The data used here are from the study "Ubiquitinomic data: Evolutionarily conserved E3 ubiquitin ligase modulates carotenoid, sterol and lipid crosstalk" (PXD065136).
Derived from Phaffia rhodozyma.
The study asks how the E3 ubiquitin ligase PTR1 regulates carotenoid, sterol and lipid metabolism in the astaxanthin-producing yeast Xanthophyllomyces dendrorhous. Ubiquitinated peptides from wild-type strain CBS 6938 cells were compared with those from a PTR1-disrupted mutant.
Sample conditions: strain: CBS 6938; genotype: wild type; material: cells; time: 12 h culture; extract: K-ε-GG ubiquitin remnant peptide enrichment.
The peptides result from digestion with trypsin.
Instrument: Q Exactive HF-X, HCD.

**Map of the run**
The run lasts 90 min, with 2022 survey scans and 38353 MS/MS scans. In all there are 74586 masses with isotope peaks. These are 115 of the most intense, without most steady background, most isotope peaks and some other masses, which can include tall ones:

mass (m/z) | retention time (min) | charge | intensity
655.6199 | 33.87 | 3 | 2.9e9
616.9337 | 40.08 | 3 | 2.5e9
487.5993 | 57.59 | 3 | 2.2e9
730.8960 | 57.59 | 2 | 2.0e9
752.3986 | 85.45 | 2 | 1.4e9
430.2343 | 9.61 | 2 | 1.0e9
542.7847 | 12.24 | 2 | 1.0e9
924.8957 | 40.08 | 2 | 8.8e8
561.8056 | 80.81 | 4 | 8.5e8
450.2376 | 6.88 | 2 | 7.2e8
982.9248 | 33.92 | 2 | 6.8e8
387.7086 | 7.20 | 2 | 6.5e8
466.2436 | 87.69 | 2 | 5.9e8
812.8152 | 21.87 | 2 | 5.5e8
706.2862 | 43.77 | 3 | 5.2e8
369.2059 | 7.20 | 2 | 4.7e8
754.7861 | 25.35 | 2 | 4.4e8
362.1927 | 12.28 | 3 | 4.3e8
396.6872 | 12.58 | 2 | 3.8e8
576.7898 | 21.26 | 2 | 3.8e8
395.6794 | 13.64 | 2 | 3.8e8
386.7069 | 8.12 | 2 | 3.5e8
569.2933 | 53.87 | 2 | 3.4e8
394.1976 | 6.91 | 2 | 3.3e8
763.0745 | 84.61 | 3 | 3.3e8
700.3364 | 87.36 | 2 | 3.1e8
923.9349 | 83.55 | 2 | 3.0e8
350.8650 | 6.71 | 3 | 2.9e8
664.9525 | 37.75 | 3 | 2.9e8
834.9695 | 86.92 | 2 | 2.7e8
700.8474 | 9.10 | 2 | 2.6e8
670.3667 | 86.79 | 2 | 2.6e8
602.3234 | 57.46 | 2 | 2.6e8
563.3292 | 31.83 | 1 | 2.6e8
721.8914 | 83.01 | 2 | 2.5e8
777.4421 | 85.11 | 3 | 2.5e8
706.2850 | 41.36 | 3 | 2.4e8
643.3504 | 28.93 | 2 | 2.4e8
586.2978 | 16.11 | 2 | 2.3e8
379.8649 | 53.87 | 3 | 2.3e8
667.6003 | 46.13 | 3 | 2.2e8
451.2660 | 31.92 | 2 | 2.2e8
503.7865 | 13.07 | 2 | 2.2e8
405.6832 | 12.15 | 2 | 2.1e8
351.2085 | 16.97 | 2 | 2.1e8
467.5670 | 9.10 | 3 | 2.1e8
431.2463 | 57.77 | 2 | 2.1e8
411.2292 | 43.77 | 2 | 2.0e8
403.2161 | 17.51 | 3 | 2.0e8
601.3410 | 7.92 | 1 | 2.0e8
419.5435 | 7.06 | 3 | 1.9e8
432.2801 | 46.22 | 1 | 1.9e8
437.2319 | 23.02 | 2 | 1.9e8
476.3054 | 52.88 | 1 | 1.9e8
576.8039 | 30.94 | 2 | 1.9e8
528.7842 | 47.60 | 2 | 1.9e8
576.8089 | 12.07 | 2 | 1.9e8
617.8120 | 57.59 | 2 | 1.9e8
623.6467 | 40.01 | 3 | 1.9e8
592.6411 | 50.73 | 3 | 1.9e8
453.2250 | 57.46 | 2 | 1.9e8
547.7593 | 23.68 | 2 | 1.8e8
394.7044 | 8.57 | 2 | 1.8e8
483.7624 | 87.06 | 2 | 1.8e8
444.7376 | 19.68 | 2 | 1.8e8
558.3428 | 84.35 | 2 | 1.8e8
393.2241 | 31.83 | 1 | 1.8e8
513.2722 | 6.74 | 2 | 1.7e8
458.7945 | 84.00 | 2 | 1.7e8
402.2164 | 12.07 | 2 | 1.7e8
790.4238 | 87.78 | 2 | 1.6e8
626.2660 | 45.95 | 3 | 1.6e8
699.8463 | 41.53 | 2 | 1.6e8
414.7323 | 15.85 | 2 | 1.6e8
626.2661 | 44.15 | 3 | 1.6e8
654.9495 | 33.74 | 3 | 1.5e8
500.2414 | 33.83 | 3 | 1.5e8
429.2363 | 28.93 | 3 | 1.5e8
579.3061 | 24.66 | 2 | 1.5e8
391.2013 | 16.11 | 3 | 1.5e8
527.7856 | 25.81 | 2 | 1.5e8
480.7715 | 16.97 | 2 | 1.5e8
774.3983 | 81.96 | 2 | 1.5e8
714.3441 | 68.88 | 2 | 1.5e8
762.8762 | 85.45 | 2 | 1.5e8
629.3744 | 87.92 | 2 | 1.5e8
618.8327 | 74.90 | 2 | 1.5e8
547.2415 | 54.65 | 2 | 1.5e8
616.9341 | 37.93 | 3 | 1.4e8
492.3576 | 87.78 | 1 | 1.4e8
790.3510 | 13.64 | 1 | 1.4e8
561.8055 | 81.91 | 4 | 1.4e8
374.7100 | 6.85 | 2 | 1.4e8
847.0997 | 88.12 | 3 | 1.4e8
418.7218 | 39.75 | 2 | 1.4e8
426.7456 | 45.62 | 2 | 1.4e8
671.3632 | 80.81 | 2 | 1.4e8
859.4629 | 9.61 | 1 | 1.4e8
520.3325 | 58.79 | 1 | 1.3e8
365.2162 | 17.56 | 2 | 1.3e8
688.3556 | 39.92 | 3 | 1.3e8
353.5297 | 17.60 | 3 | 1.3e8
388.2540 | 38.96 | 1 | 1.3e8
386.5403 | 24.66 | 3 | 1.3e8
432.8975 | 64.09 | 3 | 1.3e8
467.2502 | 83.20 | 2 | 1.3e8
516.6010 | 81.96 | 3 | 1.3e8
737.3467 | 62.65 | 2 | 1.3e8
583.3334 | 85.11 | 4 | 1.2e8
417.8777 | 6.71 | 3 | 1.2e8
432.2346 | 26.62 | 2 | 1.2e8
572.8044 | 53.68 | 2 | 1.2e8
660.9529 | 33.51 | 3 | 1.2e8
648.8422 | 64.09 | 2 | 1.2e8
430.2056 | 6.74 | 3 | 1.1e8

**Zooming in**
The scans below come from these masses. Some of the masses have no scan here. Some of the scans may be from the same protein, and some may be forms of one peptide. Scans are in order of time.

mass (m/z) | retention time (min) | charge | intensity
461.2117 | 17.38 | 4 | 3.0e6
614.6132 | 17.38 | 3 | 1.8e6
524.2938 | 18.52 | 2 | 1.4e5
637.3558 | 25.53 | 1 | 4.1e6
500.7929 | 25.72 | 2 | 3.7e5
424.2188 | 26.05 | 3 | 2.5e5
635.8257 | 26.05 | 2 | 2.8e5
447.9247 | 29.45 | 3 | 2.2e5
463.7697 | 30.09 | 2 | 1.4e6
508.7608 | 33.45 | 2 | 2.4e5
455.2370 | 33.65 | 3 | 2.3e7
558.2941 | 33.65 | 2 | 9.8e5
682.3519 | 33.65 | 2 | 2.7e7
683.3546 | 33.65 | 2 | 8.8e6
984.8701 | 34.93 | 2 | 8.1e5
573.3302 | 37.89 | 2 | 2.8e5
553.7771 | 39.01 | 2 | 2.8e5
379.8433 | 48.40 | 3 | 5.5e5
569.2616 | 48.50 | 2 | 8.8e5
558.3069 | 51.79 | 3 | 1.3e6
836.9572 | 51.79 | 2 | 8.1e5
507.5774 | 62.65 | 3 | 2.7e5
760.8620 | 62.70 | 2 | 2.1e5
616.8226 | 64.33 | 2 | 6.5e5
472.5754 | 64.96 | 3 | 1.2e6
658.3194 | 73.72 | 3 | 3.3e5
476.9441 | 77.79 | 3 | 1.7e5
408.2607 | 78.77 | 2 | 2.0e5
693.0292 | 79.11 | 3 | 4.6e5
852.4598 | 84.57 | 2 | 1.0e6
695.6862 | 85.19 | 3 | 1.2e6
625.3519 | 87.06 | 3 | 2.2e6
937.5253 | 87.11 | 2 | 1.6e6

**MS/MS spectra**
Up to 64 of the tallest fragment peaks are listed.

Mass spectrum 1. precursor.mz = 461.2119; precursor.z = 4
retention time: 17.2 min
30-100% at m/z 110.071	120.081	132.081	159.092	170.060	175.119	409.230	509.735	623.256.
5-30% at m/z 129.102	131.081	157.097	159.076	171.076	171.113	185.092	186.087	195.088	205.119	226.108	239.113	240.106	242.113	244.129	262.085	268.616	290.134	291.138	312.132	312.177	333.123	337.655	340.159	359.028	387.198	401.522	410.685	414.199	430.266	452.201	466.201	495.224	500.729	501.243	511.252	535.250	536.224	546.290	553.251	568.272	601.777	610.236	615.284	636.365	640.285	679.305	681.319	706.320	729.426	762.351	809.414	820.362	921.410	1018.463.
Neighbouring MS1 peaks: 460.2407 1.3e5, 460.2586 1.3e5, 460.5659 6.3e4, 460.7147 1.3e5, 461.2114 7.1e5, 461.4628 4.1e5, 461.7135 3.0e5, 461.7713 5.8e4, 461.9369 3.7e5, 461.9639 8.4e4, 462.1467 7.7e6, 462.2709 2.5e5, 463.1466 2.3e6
Top hit: WATHGSPSPTNC(cam)HPHR
ID confidence: very strong, 99%
Other contenders: none
Fragment assignments: 175.119 y1+ +R, 312.177 y2+ +H, 409.230 y3+ +P, 205.119 y3++, 546.290 y4+ +H, 706.320 y5+ +C(cam), 820.362 y6+ +N, 410.685 y6++, 1018.463 y8+ +PT, 509.735 y8++, 340.159 y8+++, 601.777 y10++ +PS, 401.522 y10+++, 495.224 y13+++ +HGS, 553.251 b5+, 640.285 b6+ +S, 500.729 y8-H2O++, 921.410 parent++, 157.097 int(SP-CO), 185.092 int(SP), 195.088 int(HG), 239.113 int(TH), 242.113 int(GSP), 610.236 int(PTNC(cam)H), 110.071 immonium H, 159.092 immonium W

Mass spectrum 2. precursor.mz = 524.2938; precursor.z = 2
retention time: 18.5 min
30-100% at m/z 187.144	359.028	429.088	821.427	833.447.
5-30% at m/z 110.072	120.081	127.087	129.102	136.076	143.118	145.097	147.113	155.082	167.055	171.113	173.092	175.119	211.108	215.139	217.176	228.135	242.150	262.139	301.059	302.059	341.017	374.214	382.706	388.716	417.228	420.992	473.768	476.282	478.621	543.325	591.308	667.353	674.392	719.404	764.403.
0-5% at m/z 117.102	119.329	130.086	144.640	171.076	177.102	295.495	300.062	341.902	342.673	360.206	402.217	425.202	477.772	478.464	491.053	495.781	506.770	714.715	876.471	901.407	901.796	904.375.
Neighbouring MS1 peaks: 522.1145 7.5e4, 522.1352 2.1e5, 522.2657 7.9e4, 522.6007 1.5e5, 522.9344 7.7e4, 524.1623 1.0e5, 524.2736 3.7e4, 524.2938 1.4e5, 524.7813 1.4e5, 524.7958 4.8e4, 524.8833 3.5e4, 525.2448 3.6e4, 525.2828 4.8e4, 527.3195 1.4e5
Top hit: TIK(gg)DTSLR
ID confidence: strong, 85%
Other contenders: none
Fragment assignments: 175.119 y1+ +R, 476.282 y4+ +TSL, 591.308 y5+ +D, 833.447 y6+ +K(gg), 417.228 y6++, 473.768 y7++ +I, 215.139 b2+ +TI, 187.144 a2+

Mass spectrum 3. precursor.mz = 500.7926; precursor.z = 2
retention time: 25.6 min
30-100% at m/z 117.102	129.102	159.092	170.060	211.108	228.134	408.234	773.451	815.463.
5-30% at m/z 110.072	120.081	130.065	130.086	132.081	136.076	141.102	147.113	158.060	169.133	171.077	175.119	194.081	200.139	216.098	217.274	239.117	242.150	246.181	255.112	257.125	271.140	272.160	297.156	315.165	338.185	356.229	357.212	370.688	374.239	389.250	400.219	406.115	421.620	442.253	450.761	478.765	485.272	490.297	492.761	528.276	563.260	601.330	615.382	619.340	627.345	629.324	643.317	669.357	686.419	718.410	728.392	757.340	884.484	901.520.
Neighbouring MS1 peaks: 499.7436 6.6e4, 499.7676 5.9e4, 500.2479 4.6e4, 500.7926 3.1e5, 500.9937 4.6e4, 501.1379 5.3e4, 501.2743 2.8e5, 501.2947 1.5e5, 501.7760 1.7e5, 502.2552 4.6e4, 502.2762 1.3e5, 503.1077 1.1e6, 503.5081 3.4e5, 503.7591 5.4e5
Top hit: VQSALQQVK
ID confidence: very strong, 99%
Other contenders: none
Fragment assignments: 147.113 y1+ +K, 246.181 y2+ +V, 374.239 y3+ +Q, 615.382 y5+ +LQ, 686.419 y6+ +A, 773.451 y7+ +S, 228.134 b2+ +VQ, 315.165 b3+ +S, 627.345 b6+ +ALQ, 129.102 y1-H2O+, 130.086 y1-NH3+, 356.229 y3-H2O+, 357.212 y3-NH3+, 485.272 y4-NH3+, 884.484 y8-NH3+, 442.253 y8-H2O++, 211.108 b2-NH3+, 297.156 b3-H2O+, 200.139 a2+, 272.160 int(SAL), 400.219 int(QSAL)

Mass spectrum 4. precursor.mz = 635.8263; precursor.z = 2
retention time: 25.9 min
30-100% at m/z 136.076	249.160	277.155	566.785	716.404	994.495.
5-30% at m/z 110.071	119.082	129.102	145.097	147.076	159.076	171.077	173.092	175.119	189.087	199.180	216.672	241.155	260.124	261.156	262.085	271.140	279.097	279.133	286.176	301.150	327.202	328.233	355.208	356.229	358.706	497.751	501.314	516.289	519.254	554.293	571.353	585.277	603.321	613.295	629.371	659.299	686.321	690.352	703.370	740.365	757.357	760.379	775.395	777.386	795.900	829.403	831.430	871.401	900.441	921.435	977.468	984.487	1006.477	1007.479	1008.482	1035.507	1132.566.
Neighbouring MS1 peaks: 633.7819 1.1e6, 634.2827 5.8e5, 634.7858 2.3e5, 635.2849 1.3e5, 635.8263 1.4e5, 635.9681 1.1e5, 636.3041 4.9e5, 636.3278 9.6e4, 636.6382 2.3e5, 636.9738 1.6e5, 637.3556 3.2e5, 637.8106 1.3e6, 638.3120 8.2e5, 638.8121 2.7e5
Top hit: YIYDSQPTKR
ID confidence: very strong, 99%
Other contenders: none
Fragment assignments: 175.119 y1+ +R, 501.314 y4+ +PTK, 629.371 y5+ +Q, 716.404 y6+ +S, 358.706 y6++, 831.430 y7+ +D, 994.495 y8+ +Y, 497.751 y8++, 554.293 y9++ +I, 277.155 b2+ +YI, 977.468 y8-NH3+, 249.160 a2+, 279.097 int(YD), 327.202 int(PTK), 136.076 immonium Y

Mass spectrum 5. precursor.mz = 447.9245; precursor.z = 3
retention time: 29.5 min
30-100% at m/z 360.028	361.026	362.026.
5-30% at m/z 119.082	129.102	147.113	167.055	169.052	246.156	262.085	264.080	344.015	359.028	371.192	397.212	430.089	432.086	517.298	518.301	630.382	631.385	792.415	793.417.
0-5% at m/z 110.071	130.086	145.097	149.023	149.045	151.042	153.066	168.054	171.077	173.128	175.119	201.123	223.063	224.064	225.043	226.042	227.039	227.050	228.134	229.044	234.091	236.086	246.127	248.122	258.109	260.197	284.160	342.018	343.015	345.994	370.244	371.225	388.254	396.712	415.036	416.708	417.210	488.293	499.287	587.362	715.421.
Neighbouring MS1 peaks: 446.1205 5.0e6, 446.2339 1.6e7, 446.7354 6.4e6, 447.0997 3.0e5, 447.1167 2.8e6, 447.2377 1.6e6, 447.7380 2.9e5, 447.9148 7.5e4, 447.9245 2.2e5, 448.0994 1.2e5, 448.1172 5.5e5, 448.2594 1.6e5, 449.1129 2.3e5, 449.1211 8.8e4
Relative to scan 3, this peptide measures about 341.18 Da heavier. Recurring here: scan 3's b2+. Shifted by that mass: scan 3's y1+ to 488.293 (y3+ here), y2+ to 587.362 (y4+ here), y3+ to 715.421 (y5+ here).
Top hit: VQSALQQVK(gg)AR
ID confidence: strong, 90%
Other contenders: none
Fragment assignments: 175.119 y1+ +R, 246.156 y2+ +A, 488.293 y3+ +K(gg), 587.362 y4+ +V, 715.421 y5+ +Q, 228.134 b2+ +VQ, 499.287 b5+ +SAL

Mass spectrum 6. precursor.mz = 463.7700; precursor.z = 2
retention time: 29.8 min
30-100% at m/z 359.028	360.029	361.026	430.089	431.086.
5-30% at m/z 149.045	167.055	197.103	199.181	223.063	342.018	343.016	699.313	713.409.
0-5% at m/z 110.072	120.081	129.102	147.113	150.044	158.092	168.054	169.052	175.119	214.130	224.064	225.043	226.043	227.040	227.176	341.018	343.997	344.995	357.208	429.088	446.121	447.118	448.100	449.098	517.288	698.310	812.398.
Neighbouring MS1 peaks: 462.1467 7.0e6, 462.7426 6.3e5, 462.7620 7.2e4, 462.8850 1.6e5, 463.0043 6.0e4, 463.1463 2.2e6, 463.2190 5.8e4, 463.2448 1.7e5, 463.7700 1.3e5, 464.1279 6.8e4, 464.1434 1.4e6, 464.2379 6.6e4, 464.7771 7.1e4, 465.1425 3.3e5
Top hit: GRPVWVGR
ID confidence: strong, 90%
Other contenders: none
Fragment assignments: 175.119 y1+ +R, 517.288 y4+ +WVG, 713.409 y6+ +PV, 357.208 y6++, 214.130 b2+ +GR, 158.092 y1-NH3+, 197.103 b2-NH3+

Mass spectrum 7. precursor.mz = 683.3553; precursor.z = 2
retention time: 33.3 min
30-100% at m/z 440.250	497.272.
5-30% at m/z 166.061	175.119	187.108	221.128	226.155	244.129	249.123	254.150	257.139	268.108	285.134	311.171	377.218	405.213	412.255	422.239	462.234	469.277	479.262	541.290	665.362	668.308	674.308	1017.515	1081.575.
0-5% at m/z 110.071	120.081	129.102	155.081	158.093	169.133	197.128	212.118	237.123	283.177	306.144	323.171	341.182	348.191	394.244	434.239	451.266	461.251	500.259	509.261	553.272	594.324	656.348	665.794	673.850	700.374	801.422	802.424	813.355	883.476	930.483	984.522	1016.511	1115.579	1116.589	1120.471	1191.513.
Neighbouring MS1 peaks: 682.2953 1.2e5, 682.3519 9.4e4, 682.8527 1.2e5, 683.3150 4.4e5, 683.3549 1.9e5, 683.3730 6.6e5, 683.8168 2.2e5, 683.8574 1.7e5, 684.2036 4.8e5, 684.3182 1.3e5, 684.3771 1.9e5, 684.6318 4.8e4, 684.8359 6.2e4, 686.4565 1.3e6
Top hit: TFVSQTSISHTR via the M+2 peak
ID confidence: moderate, 75%
Other contenders: none
Fragment assignments: 175.119 y1+ +R, 500.259 y4+ +SHT, 700.374 y6+ +SI, 801.422 y7+ +T, 1016.511 y9+ +SQ, 1115.579 y10+ +V, 249.123 b2+ +TF, 348.191 b3+ +V, 158.093 y1-NH3+, 221.128 a2+, 110.071 immonium H, 120.081 immonium F, 802.424 y7+ M+1, 1017.515 y9+ M+1, 1116.589 y10+ M+1

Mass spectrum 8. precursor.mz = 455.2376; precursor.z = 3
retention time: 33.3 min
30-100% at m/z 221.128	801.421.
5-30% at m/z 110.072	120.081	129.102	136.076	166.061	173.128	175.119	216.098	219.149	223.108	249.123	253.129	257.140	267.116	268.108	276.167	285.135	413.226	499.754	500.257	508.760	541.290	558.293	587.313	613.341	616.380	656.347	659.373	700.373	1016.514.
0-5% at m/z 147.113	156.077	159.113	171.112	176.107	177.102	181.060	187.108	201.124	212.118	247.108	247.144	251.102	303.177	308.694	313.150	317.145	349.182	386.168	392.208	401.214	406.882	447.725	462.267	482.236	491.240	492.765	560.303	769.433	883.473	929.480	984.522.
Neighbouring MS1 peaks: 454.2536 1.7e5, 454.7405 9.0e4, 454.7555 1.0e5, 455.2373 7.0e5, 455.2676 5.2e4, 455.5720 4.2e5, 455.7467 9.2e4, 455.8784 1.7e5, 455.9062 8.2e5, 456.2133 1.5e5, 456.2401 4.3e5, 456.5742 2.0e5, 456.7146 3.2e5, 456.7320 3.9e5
Top hit: TFVSQTSISHTR
ID confidence: very strong, 99%
Other contenders: none
Fragment assignments: 175.119 y1+ +R, 276.167 y2+ +T, 413.226 y3+ +H, 500.257 y4+ +S, 613.341 y5+ +I, 700.373 y6+ +S, 801.421 y7+ +T, 401.214 y7++, 929.480 y8+ +Q, 1016.514 y9+ +S, 508.760 y9++, 558.293 y10++ +V, 249.123 b2+ +TF, 392.208 y7-H2O++, 499.754 y9-H2O++, 221.128 a2+, 159.113 int(VS-CO), 173.128 int(SI-CO), 187.108 int(VS), 201.124 int(SI), 216.098 int(SQ), 219.149 int(FV-CO), 247.144 int(FV), 317.145 int(SQT), 110.072 immonium H, 120.081 immonium F

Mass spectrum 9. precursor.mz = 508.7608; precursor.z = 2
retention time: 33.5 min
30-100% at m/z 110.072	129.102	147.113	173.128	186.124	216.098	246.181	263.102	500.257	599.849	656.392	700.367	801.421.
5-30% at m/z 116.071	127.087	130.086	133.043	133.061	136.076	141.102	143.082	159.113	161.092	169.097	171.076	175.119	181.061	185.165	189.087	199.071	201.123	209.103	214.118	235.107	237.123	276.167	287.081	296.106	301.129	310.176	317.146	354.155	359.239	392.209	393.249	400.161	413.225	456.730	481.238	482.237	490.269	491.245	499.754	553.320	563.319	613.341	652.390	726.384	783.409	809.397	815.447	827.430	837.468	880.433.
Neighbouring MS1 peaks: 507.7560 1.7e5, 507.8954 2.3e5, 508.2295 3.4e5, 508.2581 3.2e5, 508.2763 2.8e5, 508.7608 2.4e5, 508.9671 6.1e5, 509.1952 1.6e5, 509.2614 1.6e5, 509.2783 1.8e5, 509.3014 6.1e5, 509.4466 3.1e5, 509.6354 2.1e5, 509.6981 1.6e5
Against scan 8, the neutral mass is about 347.18 Da lighter. Shared peaks include scan 8's y1+, y2+, y3+, y4+, y5+, y6+ and y7+.
Top hit: SQTSISHTR
ID confidence: very strong, 99%
Other contenders: none
Fragment assignments: 175.119 y1+ +R, 276.167 y2+ +T, 413.225 y3+ +H, 500.257 y4+ +S, 613.341 y5+ +I, 700.367 y6+ +S, 801.421 y7+ +T, 216.098 b2+ +SQ, 317.146 b3+ +T, 783.409 y7-H2O+, 392.209 y7-H2O++, 456.730 y8-NH3++, 199.071 b2-NH3+, 499.754 parent-H2O++, 110.072 immonium H

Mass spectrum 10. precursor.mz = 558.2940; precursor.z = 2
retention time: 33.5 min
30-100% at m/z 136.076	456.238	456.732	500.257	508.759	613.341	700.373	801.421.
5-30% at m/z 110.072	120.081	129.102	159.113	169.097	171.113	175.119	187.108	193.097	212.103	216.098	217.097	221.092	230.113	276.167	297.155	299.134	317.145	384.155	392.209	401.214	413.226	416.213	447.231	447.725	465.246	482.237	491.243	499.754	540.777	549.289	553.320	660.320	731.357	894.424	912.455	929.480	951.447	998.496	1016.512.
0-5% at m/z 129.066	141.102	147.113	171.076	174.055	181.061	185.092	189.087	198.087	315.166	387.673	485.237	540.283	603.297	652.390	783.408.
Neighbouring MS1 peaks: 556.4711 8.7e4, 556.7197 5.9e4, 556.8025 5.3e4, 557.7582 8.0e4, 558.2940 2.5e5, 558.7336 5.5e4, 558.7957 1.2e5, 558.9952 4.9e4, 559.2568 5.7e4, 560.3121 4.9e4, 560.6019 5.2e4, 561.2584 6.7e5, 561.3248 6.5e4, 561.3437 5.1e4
Compared with scan 9, this peptide measures about 99.07 Da heavier. The peaks in common include scan 9's y1+, y2+, y3+, y4+, y5+, y6+ and y7+. Shifted by that mass: scan 9's b2+ to 315.166 (b3+ here), b3+ to 416.213 (b4+ here).
Top hit: VSQTSISHTR
ID confidence: very strong, 99%
Other contenders: none
Fragment assignments: 175.119 y1+ +R, 276.167 y2+ +T, 413.226 y3+ +H, 500.257 y4+ +S, 613.341 y5+ +I, 700.373 y6+ +S, 801.421 y7+ +T, 401.214 y7++, 929.480 y8+ +Q, 465.246 y8++, 1016.512 y9+ +S, 508.759 y9++, 187.108 b2+ +VS, 315.166 b3+ +Q, 416.213 b4+ +T, 783.408 y7-H2O+, 392.209 y7-H2O++, 912.455 y8-NH3+, 456.238 y8-H2O++, 456.732 y8-NH3++, 998.496 y9-H2O+, 499.754 y9-H2O++, 169.097 b2-H2O+, 297.155 b3-H2O+, 485.237 b5-H2O+, 159.113 a2+, 549.289 parent-H2O++, 171.076 int(TS-H2O), 189.087 int(TS), 198.087 int(SQ-H2O), 212.103 int(QT-H2O), 216.098 int(SQ), 230.113 int(QT), 299.134 int(SQT-H2O), 317.145 int(SQT), 110.072 immonium H

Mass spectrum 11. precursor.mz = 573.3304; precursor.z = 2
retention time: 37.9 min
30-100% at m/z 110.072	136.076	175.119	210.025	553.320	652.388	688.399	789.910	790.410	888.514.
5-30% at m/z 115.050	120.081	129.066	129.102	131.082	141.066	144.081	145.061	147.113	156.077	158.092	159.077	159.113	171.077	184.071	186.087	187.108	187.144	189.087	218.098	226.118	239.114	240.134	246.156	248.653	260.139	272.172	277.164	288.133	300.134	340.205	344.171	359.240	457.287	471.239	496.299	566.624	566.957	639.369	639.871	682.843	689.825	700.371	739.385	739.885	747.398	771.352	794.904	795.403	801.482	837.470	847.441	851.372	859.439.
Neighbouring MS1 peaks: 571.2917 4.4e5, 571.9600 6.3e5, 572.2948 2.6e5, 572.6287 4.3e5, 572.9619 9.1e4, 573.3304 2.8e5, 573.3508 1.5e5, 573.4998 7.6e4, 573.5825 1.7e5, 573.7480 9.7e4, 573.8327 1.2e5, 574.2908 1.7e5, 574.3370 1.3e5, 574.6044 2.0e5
Top hit: ASVSLGK(gg)LEK
ID confidence: strong, 90%
Other contenders: none
Fragment assignments: 147.113 y1+ +K, 688.399 y5+, 801.482 y6+ +L, 888.514 y7+ +S, 159.077 b2+ +AS, 129.102 y1-H2O+, 141.066 b2-H2O+, 240.134 b3-H2O+, 131.082 a2+

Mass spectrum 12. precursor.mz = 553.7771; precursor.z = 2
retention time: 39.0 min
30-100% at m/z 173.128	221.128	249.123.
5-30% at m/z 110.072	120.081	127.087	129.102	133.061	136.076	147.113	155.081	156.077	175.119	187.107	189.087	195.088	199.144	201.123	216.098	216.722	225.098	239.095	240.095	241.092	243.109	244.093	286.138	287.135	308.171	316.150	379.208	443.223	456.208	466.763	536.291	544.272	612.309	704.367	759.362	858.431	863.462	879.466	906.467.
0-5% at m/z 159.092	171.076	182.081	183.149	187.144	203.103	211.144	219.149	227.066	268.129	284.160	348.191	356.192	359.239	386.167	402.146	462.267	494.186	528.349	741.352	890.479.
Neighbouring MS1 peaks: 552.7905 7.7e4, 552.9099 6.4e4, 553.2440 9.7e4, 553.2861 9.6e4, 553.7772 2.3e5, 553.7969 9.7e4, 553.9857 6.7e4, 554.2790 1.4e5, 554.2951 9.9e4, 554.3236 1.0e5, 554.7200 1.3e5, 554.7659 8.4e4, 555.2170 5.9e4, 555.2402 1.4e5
Compared with scan 8, this peptide measures about 257.15 Da lighter. Recurring here: scan 8's b2+. Moved by the same mass: scan 8's y3+ to 156.077 (y1+ here), y4+ to 243.109 (y2+ here), y5+ to 356.192 (y3+ here), y6+ to 443.223 (y4+ here), y7+ to 544.272 (y5+ here).
Top hit: TFVSQTSISH
ID confidence: very strong, 99%
Other contenders: none
Fragment assignments: 156.077 y1+ +H, 243.109 y2+ +S, 356.192 y3+ +I, 443.223 y4+ +S, 544.272 y5+ +T, 759.362 y7+ +SQ, 858.431 y8+ +V, 249.123 b2+ +TF, 348.191 b3+ +V, 225.098 y2-H2O+, 741.352 y7-H2O+, 221.128 a2+, 171.076 int(TS-H2O), 173.128 int(SI-CO), 187.107 int(VS), 189.087 int(TS), 201.123 int(SI), 216.098 int(SQ), 110.072 immonium H, 120.081 immonium F

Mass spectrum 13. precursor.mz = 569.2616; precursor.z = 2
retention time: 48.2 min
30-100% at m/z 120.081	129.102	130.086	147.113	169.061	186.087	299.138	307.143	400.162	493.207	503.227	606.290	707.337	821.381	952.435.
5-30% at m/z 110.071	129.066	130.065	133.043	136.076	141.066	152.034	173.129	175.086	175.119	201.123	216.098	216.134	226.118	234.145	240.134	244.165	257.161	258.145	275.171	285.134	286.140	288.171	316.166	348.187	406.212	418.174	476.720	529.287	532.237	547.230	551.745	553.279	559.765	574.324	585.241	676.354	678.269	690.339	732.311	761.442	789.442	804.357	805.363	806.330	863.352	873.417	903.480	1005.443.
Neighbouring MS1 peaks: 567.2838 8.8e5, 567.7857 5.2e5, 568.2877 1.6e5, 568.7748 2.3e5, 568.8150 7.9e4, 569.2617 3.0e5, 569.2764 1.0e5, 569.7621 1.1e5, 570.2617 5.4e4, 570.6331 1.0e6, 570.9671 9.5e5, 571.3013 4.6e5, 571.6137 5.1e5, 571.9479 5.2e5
Top hit: GQFDHFMQK
ID confidence: very strong, 99%
Other contenders: none
Fragment assignments: 147.113 y1+ +K, 275.171 y2+ +Q, 406.212 y3+ +M, 553.279 y4+ +F, 690.339 y5+ +H, 805.363 y6+ +D, 952.435 y7+ +F, 476.720 y7++, 186.087 b2+ +GQ, 585.241 b5+ +FDH, 732.311 b6+ +F, 863.352 b7+ +M, 129.102 y1-H2O+, 130.086 y1-NH3+, 257.161 y2-H2O+, 258.145 y2-NH3+, 532.237 y8-NH3++, 169.061 b2-NH3+, 400.162 int(FDH), 547.230 int(FDHF), 110.071 immonium H, 120.081 immonium F

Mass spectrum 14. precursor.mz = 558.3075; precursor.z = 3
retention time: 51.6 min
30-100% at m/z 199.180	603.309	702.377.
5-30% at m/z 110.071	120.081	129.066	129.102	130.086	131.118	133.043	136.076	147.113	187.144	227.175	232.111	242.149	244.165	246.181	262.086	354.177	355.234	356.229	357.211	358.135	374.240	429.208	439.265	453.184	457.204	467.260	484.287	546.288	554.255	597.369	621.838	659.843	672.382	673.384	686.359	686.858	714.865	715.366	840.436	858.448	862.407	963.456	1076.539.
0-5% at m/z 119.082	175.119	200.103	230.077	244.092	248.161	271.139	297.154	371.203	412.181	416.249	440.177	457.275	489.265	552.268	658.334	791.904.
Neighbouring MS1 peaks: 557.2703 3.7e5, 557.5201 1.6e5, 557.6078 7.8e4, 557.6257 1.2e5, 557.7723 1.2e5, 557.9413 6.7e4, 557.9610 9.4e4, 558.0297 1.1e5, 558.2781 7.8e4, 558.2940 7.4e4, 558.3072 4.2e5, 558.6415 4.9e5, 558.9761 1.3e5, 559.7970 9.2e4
Top hit: ILQK(gg)LTC(cam)VGGDQVK
ID confidence: very strong, 99%
Other contenders: none
Fragment assignments: 147.113 y1+ +K, 246.181 y2+ +V, 374.240 y3+ +Q, 489.265 y4+ +D, 546.288 y5+ +G, 603.309 y6+ +G, 702.377 y7+ +V, 862.407 y8+ +C(cam), 963.456 y9+ +T, 1076.539 y10+ +L, 659.843 y11++ +K(gg), 227.175 b2+ +IL, 355.234 b3+ +Q, 597.369 b4+ +K(gg), 129.102 y1-H2O+, 130.086 y1-NH3+, 356.229 y3-H2O+, 357.211 y3-NH3+, 714.865 y12-H2O++, 199.180 a2+, 230.077 int(GGD), 242.149 int(LQ), 244.092 int(DQ), 262.086 int(TC(cam)), 358.135 int(GGDQ), 371.203 int(QK(gg)), 439.265 int(K(gg)LT-H2O), 457.275 int(K(gg)LT), 484.287 int(LQK(gg)), 133.043 immonium C(cam), 715.366 y12-H2O++ M+1

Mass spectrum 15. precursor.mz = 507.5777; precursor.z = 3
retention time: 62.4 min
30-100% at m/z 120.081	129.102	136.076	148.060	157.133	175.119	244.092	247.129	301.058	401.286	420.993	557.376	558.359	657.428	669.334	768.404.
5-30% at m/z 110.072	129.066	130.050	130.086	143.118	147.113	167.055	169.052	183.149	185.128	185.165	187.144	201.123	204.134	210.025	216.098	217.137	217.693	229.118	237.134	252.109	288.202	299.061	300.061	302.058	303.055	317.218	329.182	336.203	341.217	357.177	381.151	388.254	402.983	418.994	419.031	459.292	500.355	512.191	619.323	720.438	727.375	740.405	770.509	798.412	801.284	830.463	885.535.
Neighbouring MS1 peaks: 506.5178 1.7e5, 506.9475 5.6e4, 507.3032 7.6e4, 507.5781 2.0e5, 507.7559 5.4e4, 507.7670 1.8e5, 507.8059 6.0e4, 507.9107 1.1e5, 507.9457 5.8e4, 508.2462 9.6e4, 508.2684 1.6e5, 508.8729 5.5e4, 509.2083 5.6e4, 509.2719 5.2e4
Top hit: NHEMSSDYGVLLR
ID confidence: very strong, 99%
Other contenders: none
Fragment assignments: 175.119 y1+ +R, 288.202 y2+ +L, 401.286 y3+ +L, 500.355 y4+ +V, 557.376 y5+ +G, 720.438 y6+ +Y, 252.109 b2+ +NH, 381.151 b3+ +E, 512.191 b4+ +M, 801.284 b7+ +SSD, 110.072 immonium H, 136.076 immonium Y
Likely co-fragmented peptide: GADIVVAAIGK (2+), giving 129.066 b2+, 147.113 y1+, 204.134 y2+, 244.092 b3+, 317.218 y3+, 357.177 b4+, 388.254 y4+, 459.292 y5+, 558.359 y6+, 657.428 y7+, 770.509 y8+, 885.535 y9+

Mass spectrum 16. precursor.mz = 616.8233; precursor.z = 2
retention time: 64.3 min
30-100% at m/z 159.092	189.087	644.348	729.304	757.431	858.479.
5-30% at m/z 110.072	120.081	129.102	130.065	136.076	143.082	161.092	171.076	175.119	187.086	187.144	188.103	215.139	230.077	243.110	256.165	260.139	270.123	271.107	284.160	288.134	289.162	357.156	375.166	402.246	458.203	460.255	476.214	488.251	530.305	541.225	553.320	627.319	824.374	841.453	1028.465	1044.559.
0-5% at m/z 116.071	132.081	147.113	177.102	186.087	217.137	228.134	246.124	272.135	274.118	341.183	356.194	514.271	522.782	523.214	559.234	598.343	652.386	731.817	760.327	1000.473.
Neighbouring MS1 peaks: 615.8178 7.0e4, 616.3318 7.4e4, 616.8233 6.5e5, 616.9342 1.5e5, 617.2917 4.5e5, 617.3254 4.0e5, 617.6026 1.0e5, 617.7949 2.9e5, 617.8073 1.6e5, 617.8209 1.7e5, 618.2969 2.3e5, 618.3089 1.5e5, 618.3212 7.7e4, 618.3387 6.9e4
Top hit: TSWTLNQINR
ID confidence: very strong, 99%
Other contenders: none
Fragment assignments: 175.119 y1+ +R, 289.162 y2+ +N, 402.246 y3+ +I, 530.305 y4+ +Q, 644.348 y5+ +N, 757.431 y6+ +L, 858.479 y7+ +T, 1044.559 y8+ +W, 522.782 y8++, 189.087 b2+ +TS, 375.166 b3+ +W, 476.214 b4+ +T, 272.135 y2-NH3+, 627.319 y5-NH3+, 841.453 y7-NH3+, 514.271 y8-NH3++, 171.076 b2-H2O+, 357.156 b3-H2O+, 458.203 b4-H2O+, 161.092 a2+, 187.144 int(TL-CO), 215.139 int(TL), 228.134 int(LN), 243.110 int(NQ), 246.124 int(SW-CO), 260.139 int(WT-CO), 270.123 int(WT-H2O), 274.118 int(SW), 288.134 int(WT), 356.194 int(LNQ), 488.251 int(SWTL), 159.092 immonium W

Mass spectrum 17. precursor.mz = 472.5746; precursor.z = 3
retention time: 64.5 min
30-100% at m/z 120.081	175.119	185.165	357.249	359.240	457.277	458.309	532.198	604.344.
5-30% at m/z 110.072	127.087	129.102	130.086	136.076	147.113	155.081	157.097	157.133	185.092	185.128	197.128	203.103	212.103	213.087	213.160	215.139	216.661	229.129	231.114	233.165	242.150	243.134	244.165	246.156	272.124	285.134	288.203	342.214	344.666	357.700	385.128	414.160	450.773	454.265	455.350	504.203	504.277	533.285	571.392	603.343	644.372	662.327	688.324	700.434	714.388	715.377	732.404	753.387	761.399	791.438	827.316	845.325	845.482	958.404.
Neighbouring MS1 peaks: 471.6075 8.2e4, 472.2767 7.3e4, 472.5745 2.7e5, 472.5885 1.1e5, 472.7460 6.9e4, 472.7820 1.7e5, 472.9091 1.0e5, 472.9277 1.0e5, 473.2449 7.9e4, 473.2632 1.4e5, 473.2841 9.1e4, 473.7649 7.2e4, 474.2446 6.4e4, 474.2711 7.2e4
Top hit: SC(cam)HFPSEIVIAR
ID confidence: very strong, 99%
Other contenders: none
Fragment assignments: 175.119 y1+ +R, 246.156 y2+ +A, 359.240 y3+ +I, 458.309 y4+ +V, 571.392 y5+ +I, 700.434 y6+ +E, 385.128 b3+ +SC(cam)H, 532.198 b4+ +F, 845.325 b7+ +PSE, 958.404 b8+ +I, 229.129 y2-NH3+, 342.214 y3-NH3+, 827.316 b7-H2O+, 414.160 b7-H2O++, 504.203 a4+, 110.072 immonium H, 120.081 immonium F
Likely co-fragmented peptide: VLQFPNVK (2+), giving 147.113 y1+, 213.160 b2+, 457.277 y4+, 604.344 y5+, 732.404 y6+, 845.482 y7+

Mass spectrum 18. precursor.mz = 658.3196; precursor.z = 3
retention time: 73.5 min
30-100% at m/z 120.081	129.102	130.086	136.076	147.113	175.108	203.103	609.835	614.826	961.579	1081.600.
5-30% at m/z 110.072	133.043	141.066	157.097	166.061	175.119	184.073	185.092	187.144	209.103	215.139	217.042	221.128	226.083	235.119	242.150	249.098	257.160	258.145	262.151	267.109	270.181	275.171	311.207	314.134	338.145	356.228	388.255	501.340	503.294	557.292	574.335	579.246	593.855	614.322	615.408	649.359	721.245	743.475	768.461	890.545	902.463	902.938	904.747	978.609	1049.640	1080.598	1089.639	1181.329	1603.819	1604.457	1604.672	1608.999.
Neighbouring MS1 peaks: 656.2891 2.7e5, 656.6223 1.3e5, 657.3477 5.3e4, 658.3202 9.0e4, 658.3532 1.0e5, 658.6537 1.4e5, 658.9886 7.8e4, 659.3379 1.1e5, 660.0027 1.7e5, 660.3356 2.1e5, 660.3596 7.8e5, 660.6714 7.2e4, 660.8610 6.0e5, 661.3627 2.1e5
Top hit: TTENDC(cam)YQAFK(gg)ILQK
ID confidence: very strong, 99%
Other contenders: none
Fragment assignments: 147.113 y1+ +K, 275.171 y2+ +Q, 388.255 y3+ +L, 501.340 y4+ +I, 743.475 y5+ +K(gg), 890.545 y6+ +F, 961.579 y7+ +A, 1089.639 y8+ +Q, 203.103 b2+ +TT, 721.245 b6+, 129.102 y1-H2O+, 130.086 y1-NH3+, 257.160 y2-H2O+, 258.145 y2-NH3+, 185.092 b2-H2O+, 314.134 b3-H2O+, 175.108 a2+, 242.150 int(LQ), 356.228 int(K(gg)I), 503.294 int(FK(gg)I), 574.335 int(AFK(gg)I), 120.081 immonium F, 133.043 immonium C(cam), 136.076 immonium Y

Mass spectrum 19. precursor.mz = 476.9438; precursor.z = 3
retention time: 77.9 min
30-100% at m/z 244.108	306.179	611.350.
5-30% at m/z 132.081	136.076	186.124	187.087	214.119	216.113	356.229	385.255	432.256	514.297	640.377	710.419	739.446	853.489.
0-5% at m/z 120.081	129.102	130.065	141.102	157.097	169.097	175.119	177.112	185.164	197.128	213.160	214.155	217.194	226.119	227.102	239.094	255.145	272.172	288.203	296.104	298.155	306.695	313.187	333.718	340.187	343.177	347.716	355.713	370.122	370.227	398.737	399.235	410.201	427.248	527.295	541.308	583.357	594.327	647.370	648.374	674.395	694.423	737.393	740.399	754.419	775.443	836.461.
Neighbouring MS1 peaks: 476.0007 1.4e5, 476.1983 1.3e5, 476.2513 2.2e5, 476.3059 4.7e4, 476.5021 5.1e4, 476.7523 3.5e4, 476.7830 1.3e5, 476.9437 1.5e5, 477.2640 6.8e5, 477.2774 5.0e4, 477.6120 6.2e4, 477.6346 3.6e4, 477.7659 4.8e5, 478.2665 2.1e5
Top hit: QIADILTK(gg)GLSR
ID confidence: strong, 90%
Other contenders: none
Fragment assignments: 175.119 y1+ +R, 432.256 y4+ +GLS, 674.395 y5+ +K(gg), 775.443 y6+ +T, 313.187 b3+ +QIA, 410.201 b4-H2O+, 214.155 a2+
Likely co-fragmented peptide: GWVPEIPR (2+), giving 244.108 b2+, 272.172 y2+, 343.177 b3+, 385.255 y3+, 514.297 y4+, 611.350 y5+, 710.419 y6+

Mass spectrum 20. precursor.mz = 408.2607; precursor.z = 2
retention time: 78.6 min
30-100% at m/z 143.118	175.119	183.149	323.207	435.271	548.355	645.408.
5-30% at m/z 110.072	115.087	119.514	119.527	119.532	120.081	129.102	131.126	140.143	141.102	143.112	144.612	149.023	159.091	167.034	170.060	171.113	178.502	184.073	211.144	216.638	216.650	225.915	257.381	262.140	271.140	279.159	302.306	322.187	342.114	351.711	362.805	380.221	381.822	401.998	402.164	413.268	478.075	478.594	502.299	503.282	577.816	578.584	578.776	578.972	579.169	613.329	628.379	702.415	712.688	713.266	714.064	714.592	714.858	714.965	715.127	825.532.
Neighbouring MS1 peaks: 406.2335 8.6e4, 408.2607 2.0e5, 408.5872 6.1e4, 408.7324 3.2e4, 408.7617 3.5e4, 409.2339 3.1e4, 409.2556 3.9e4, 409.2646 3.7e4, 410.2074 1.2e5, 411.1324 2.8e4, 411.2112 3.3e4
Top hit: AVPLLFR
ID confidence: strong, 85%
Other contenders: none
Fragment assignments: 175.119 y1+ +R, 322.187 y2+ +F, 435.271 y3+ +L, 548.355 y4+ +L, 645.408 y5+ +P, 323.207 y5++, 171.113 b2+ +AV, 628.379 y5-NH3+, 143.118 a2+, 183.149 int(PL-CO), 211.144 int(PL), 120.081 immonium F

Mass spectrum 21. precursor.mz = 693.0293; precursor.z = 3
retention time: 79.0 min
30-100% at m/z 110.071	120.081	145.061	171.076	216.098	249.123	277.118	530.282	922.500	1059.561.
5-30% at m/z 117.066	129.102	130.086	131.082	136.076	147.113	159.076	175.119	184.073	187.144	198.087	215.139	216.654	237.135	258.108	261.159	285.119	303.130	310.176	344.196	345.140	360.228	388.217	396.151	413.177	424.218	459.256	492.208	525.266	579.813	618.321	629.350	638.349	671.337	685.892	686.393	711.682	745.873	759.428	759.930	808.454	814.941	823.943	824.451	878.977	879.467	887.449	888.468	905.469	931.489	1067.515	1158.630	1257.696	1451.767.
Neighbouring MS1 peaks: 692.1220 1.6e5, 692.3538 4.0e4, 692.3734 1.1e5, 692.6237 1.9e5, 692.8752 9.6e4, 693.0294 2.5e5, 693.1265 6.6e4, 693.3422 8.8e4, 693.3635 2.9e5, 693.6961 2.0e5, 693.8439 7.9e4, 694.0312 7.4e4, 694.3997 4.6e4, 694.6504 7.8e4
Top hit: SGASQEFIVVHNGIITNYK
ID confidence: very strong, 99%
Other contenders: none
Fragment assignments: 147.113 y1+ +K, 310.176 y2+ +Y, 424.218 y3+ +N, 525.266 y4+ +T, 638.349 y5+ +I, 808.454 y7+ +GI, 922.500 y8+ +N, 1059.561 y9+ +H, 530.282 y9++, 1158.630 y10+ +V, 579.813 y10++, 1257.696 y11+ +V, 629.350 y11++, 685.892 y12++ +I, 759.428 y13++ +F, 823.943 y14++ +E, 931.489 y16++ +SQ, 145.061 b2+ +SG, 216.098 b3+ +A, 303.130 b4+ +S, 129.102 y1-H2O+, 130.086 y1-NH3+, 905.469 y8-NH3+, 814.941 y14-H2O++, 878.977 y15-H2O++, 879.467 y15-NH3++, 198.087 b3-H2O+, 285.119 b4-H2O+, 413.177 b5-H2O+, 117.066 a2+, 131.082 int(AS-CO), 159.076 int(AS), 187.144 int(IT-CO), 215.139 int(IT), 237.135 int(VH), 249.123 int(EF-CO), 258.108 int(QE), 261.159 int(FI), 277.118 int(EF), 345.140 int(SQE), 360.228 int(FIV), 492.208 int(SQEF), 110.071 immonium H, 120.081 immonium F, 136.076 immonium Y, 686.393 y12++ M+1, 759.930 y13++ M+1, 824.451 y14++ M+1

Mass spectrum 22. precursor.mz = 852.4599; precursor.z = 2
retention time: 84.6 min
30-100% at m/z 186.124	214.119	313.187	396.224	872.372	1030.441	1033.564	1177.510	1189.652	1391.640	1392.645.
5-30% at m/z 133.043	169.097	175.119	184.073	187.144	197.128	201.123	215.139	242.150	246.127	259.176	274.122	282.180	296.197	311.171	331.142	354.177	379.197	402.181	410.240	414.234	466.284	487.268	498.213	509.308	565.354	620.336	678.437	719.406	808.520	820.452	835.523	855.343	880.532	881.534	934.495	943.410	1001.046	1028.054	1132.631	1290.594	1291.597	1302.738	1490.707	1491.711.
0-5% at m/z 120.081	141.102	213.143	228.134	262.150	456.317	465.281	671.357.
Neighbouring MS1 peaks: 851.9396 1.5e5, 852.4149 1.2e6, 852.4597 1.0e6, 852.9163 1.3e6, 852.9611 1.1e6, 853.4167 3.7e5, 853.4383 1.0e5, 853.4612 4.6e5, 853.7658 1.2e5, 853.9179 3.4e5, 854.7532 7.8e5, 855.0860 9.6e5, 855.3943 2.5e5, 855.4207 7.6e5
Top hit: GALC(cam)LGVVNTVGSTISR
ID confidence: very strong, 99%
Other contenders: none
Fragment assignments: 175.119 y1+ +R, 262.150 y2+ +S, 620.336 y6+, 719.406 y7+ +V, 820.452 y8+ +T, 934.495 y9+ +N, 1033.564 y10+ +V, 1132.631 y11+ +V, 1189.652 y12+ +G, 1302.738 y13+ +L, 242.150 b3+ +GAL, 402.181 b4+ +C(cam), 671.357 b7+ +LGV, 133.043 immonium C(cam)

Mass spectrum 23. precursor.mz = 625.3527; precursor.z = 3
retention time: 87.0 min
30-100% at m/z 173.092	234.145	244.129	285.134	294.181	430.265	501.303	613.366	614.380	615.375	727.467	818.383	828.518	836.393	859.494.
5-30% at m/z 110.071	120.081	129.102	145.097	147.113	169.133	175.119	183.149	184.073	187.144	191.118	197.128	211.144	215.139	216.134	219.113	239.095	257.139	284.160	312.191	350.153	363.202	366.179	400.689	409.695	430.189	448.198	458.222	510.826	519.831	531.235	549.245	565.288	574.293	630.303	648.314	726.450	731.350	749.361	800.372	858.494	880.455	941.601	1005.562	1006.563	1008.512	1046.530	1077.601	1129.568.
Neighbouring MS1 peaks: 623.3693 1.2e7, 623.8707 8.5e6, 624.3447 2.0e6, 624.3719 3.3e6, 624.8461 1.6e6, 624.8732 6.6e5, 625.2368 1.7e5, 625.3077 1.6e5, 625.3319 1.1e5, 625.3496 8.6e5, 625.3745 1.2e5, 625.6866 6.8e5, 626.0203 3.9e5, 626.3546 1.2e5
Top hit: HFYTVTSPLTLLAPVSK
ID confidence: very strong, 99%
Other contenders: none
Fragment assignments: 147.113 y1+ +K, 234.145 y2+ +S, 430.265 y4+ +PV, 501.303 y5+ +A, 727.467 y7+ +LL, 828.518 y8+ +T, 941.601 y9+ +L, 519.831 y10++ +P, 285.134 b2+ +HF, 448.198 b3+ +Y, 549.245 b4+ +T, 648.314 b5+ +V, 749.361 b6+ +T, 836.393 b7+ +S, 1046.530 b9+ +PL, 574.293 b10++ +T, 129.102 y1-H2O+, 216.134 y2-H2O+, 510.826 y10-H2O++, 430.189 b3-H2O+, 531.235 b4-H2O+, 630.303 b5-H2O+, 731.350 b6-H2O+, 366.179 b6-H2O++, 818.383 b7-H2O+, 409.695 b7-H2O++, 458.222 b8-H2O++, 1129.568 b10-H2O+, 565.288 b10-H2O++, 257.139 a2+, 169.133 int(PV-CO), 183.149 int(PL-CO), 187.144 int(LT-CO), 197.128 int(PV), 211.144 int(PL), 215.139 int(LT), 284.160 int(PVS), 294.181 int(PLT-H2O), 312.191 int(PLT), 110.071 immonium H, 120.081 immonium F

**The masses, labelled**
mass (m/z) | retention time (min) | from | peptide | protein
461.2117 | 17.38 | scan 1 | WATHGSPSPTNC(cam)HPHR | glutamine--fructose-6-phosphate transaminase (isomerizing) (A0A0F7SME7)
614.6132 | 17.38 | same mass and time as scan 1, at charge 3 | WATHGSPSPTNC(cam)HPHR | glutamine--fructose-6-phosphate transaminase (isomerizing) (A0A0F7SME7)
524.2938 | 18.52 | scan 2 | TIK(gg)DTSLR | Cyclin PHO80-like (A0A0F7SUB1)
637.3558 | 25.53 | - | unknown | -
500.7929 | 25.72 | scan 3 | VQSALQQVK | glutamine--fructose-6-phosphate transaminase (isomerizing) (A0A0F7SME7)
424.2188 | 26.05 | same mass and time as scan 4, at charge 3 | YIYDSQPTKR | glutamine--fructose-6-phosphate transaminase (isomerizing) (A0A0F7SME7)
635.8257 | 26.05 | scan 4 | YIYDSQPTKR | glutamine--fructose-6-phosphate transaminase (isomerizing) (A0A0F7SME7)
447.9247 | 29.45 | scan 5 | VQSALQQVK(gg)AR | glutamine--fructose-6-phosphate transaminase (isomerizing) (A0A0F7SME7)
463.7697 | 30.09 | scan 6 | GRPVWVGR | MTC1
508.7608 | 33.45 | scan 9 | SQTSISHTR | glutamine--fructose-6-phosphate transaminase (isomerizing) (A0A0F7SME7)
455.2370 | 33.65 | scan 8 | TFVSQTSISHTR | glutamine--fructose-6-phosphate transaminase (isomerizing) (A0A0F7SME7)
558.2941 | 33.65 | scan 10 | VSQTSISHTR | glutamine--fructose-6-phosphate transaminase (isomerizing) (A0A0F7SME7)
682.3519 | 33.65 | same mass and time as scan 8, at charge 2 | TFVSQTSISHTR | glutamine--fructose-6-phosphate transaminase (isomerizing) (A0A0F7SME7)
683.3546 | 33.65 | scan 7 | TFVSQTSISHTR via the M+2 peak (uncertain) | glutamine--fructose-6-phosphate transaminase (isomerizing) (A0A0F7SME7), if the peptide is right
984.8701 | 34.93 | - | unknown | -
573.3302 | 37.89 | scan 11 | ASVSLGK(gg)LEK | MTC1
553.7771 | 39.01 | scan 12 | TFVSQTSISH | glutamine--fructose-6-phosphate transaminase (isomerizing) (A0A0F7SME7)
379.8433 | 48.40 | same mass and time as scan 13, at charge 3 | GQFDHFMQK | glutamine--fructose-6-phosphate transaminase (isomerizing) (A0A0F7SME7)
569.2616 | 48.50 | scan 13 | GQFDHFMQK | glutamine--fructose-6-phosphate transaminase (isomerizing) (A0A0F7SME7)
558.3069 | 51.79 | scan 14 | ILQK(gg)LTC(cam)VGGDQVK | Cyclin PHO80-like (A0A0F7SUB1)
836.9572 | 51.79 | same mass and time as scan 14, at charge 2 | ILQK(gg)LTC(cam)VGGDQVK | Cyclin PHO80-like (A0A0F7SUB1)
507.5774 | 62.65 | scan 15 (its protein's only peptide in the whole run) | NHEMSSDYGVLLR | 2Prx (rests on one peptide)
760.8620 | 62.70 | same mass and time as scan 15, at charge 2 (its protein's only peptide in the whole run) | NHEMSSDYGVLLR | 2Prx (rests on one peptide)
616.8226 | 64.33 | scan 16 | TSWTLNQINR | Cyclin PHO80-like (A0A0F7SUB1)
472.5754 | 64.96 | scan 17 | SC(cam)HFPSEIVIAR | glutamine--fructose-6-phosphate transaminase (isomerizing) (A0A0F7SME7)
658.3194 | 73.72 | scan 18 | TTENDC(cam)YQAFK(gg)ILQK | Cyclin PHO80-like (A0A0F7SUB1)
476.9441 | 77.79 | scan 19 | QIADILTK(gg)GLSR | glutamine--fructose-6-phosphate transaminase (isomerizing) (A0A0F7SME7)
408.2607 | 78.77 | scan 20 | AVPLLFR | MTC1
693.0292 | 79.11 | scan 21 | SGASQEFIVVHNGIITNYK | glutamine--fructose-6-phosphate transaminase (isomerizing) (A0A0F7SME7)
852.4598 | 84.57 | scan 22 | GALC(cam)LGVVNTVGSTISR | glutamine--fructose-6-phosphate transaminase (isomerizing) (A0A0F7SME7)
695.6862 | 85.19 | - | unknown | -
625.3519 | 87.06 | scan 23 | HFYTVTSPLTLLAPVSK | MTC1
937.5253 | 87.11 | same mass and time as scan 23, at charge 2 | HFYTVTSPLTLLAPVSK | MTC1

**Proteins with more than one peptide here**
- Scans 1, 3, 4, 5, 8, 9, 10, 12, 13, 17, 19, 21 and 22: 13 peptides of glutamine--fructose-6-phosphate transaminase (isomerizing) (A0A0F7SME7, Phaffia rhodozyma). These scans cover residues 18-29, 75-121, 149-158, 182-193, 329-337, 450-466 and 613-623 of its 691 residues. Scan 7 may belong here too.
- Scans 2, 14, 16 and 18: 4 peptides of Cyclin PHO80-like (A0A0F7SUB1, Phaffia rhodozyma). These scans cover residues 80-104, 158-165 and 192-201 of its 233 residues.
- Scans 6, 11, 20 and 23: 4 peptides of Mitochondrial carrier protein (MTC1, A0A0F7SMA2, Phaffia rhodozyma). These scans cover residues 30-46, 66-73, 97-103 and 329-338 of its 362 residues.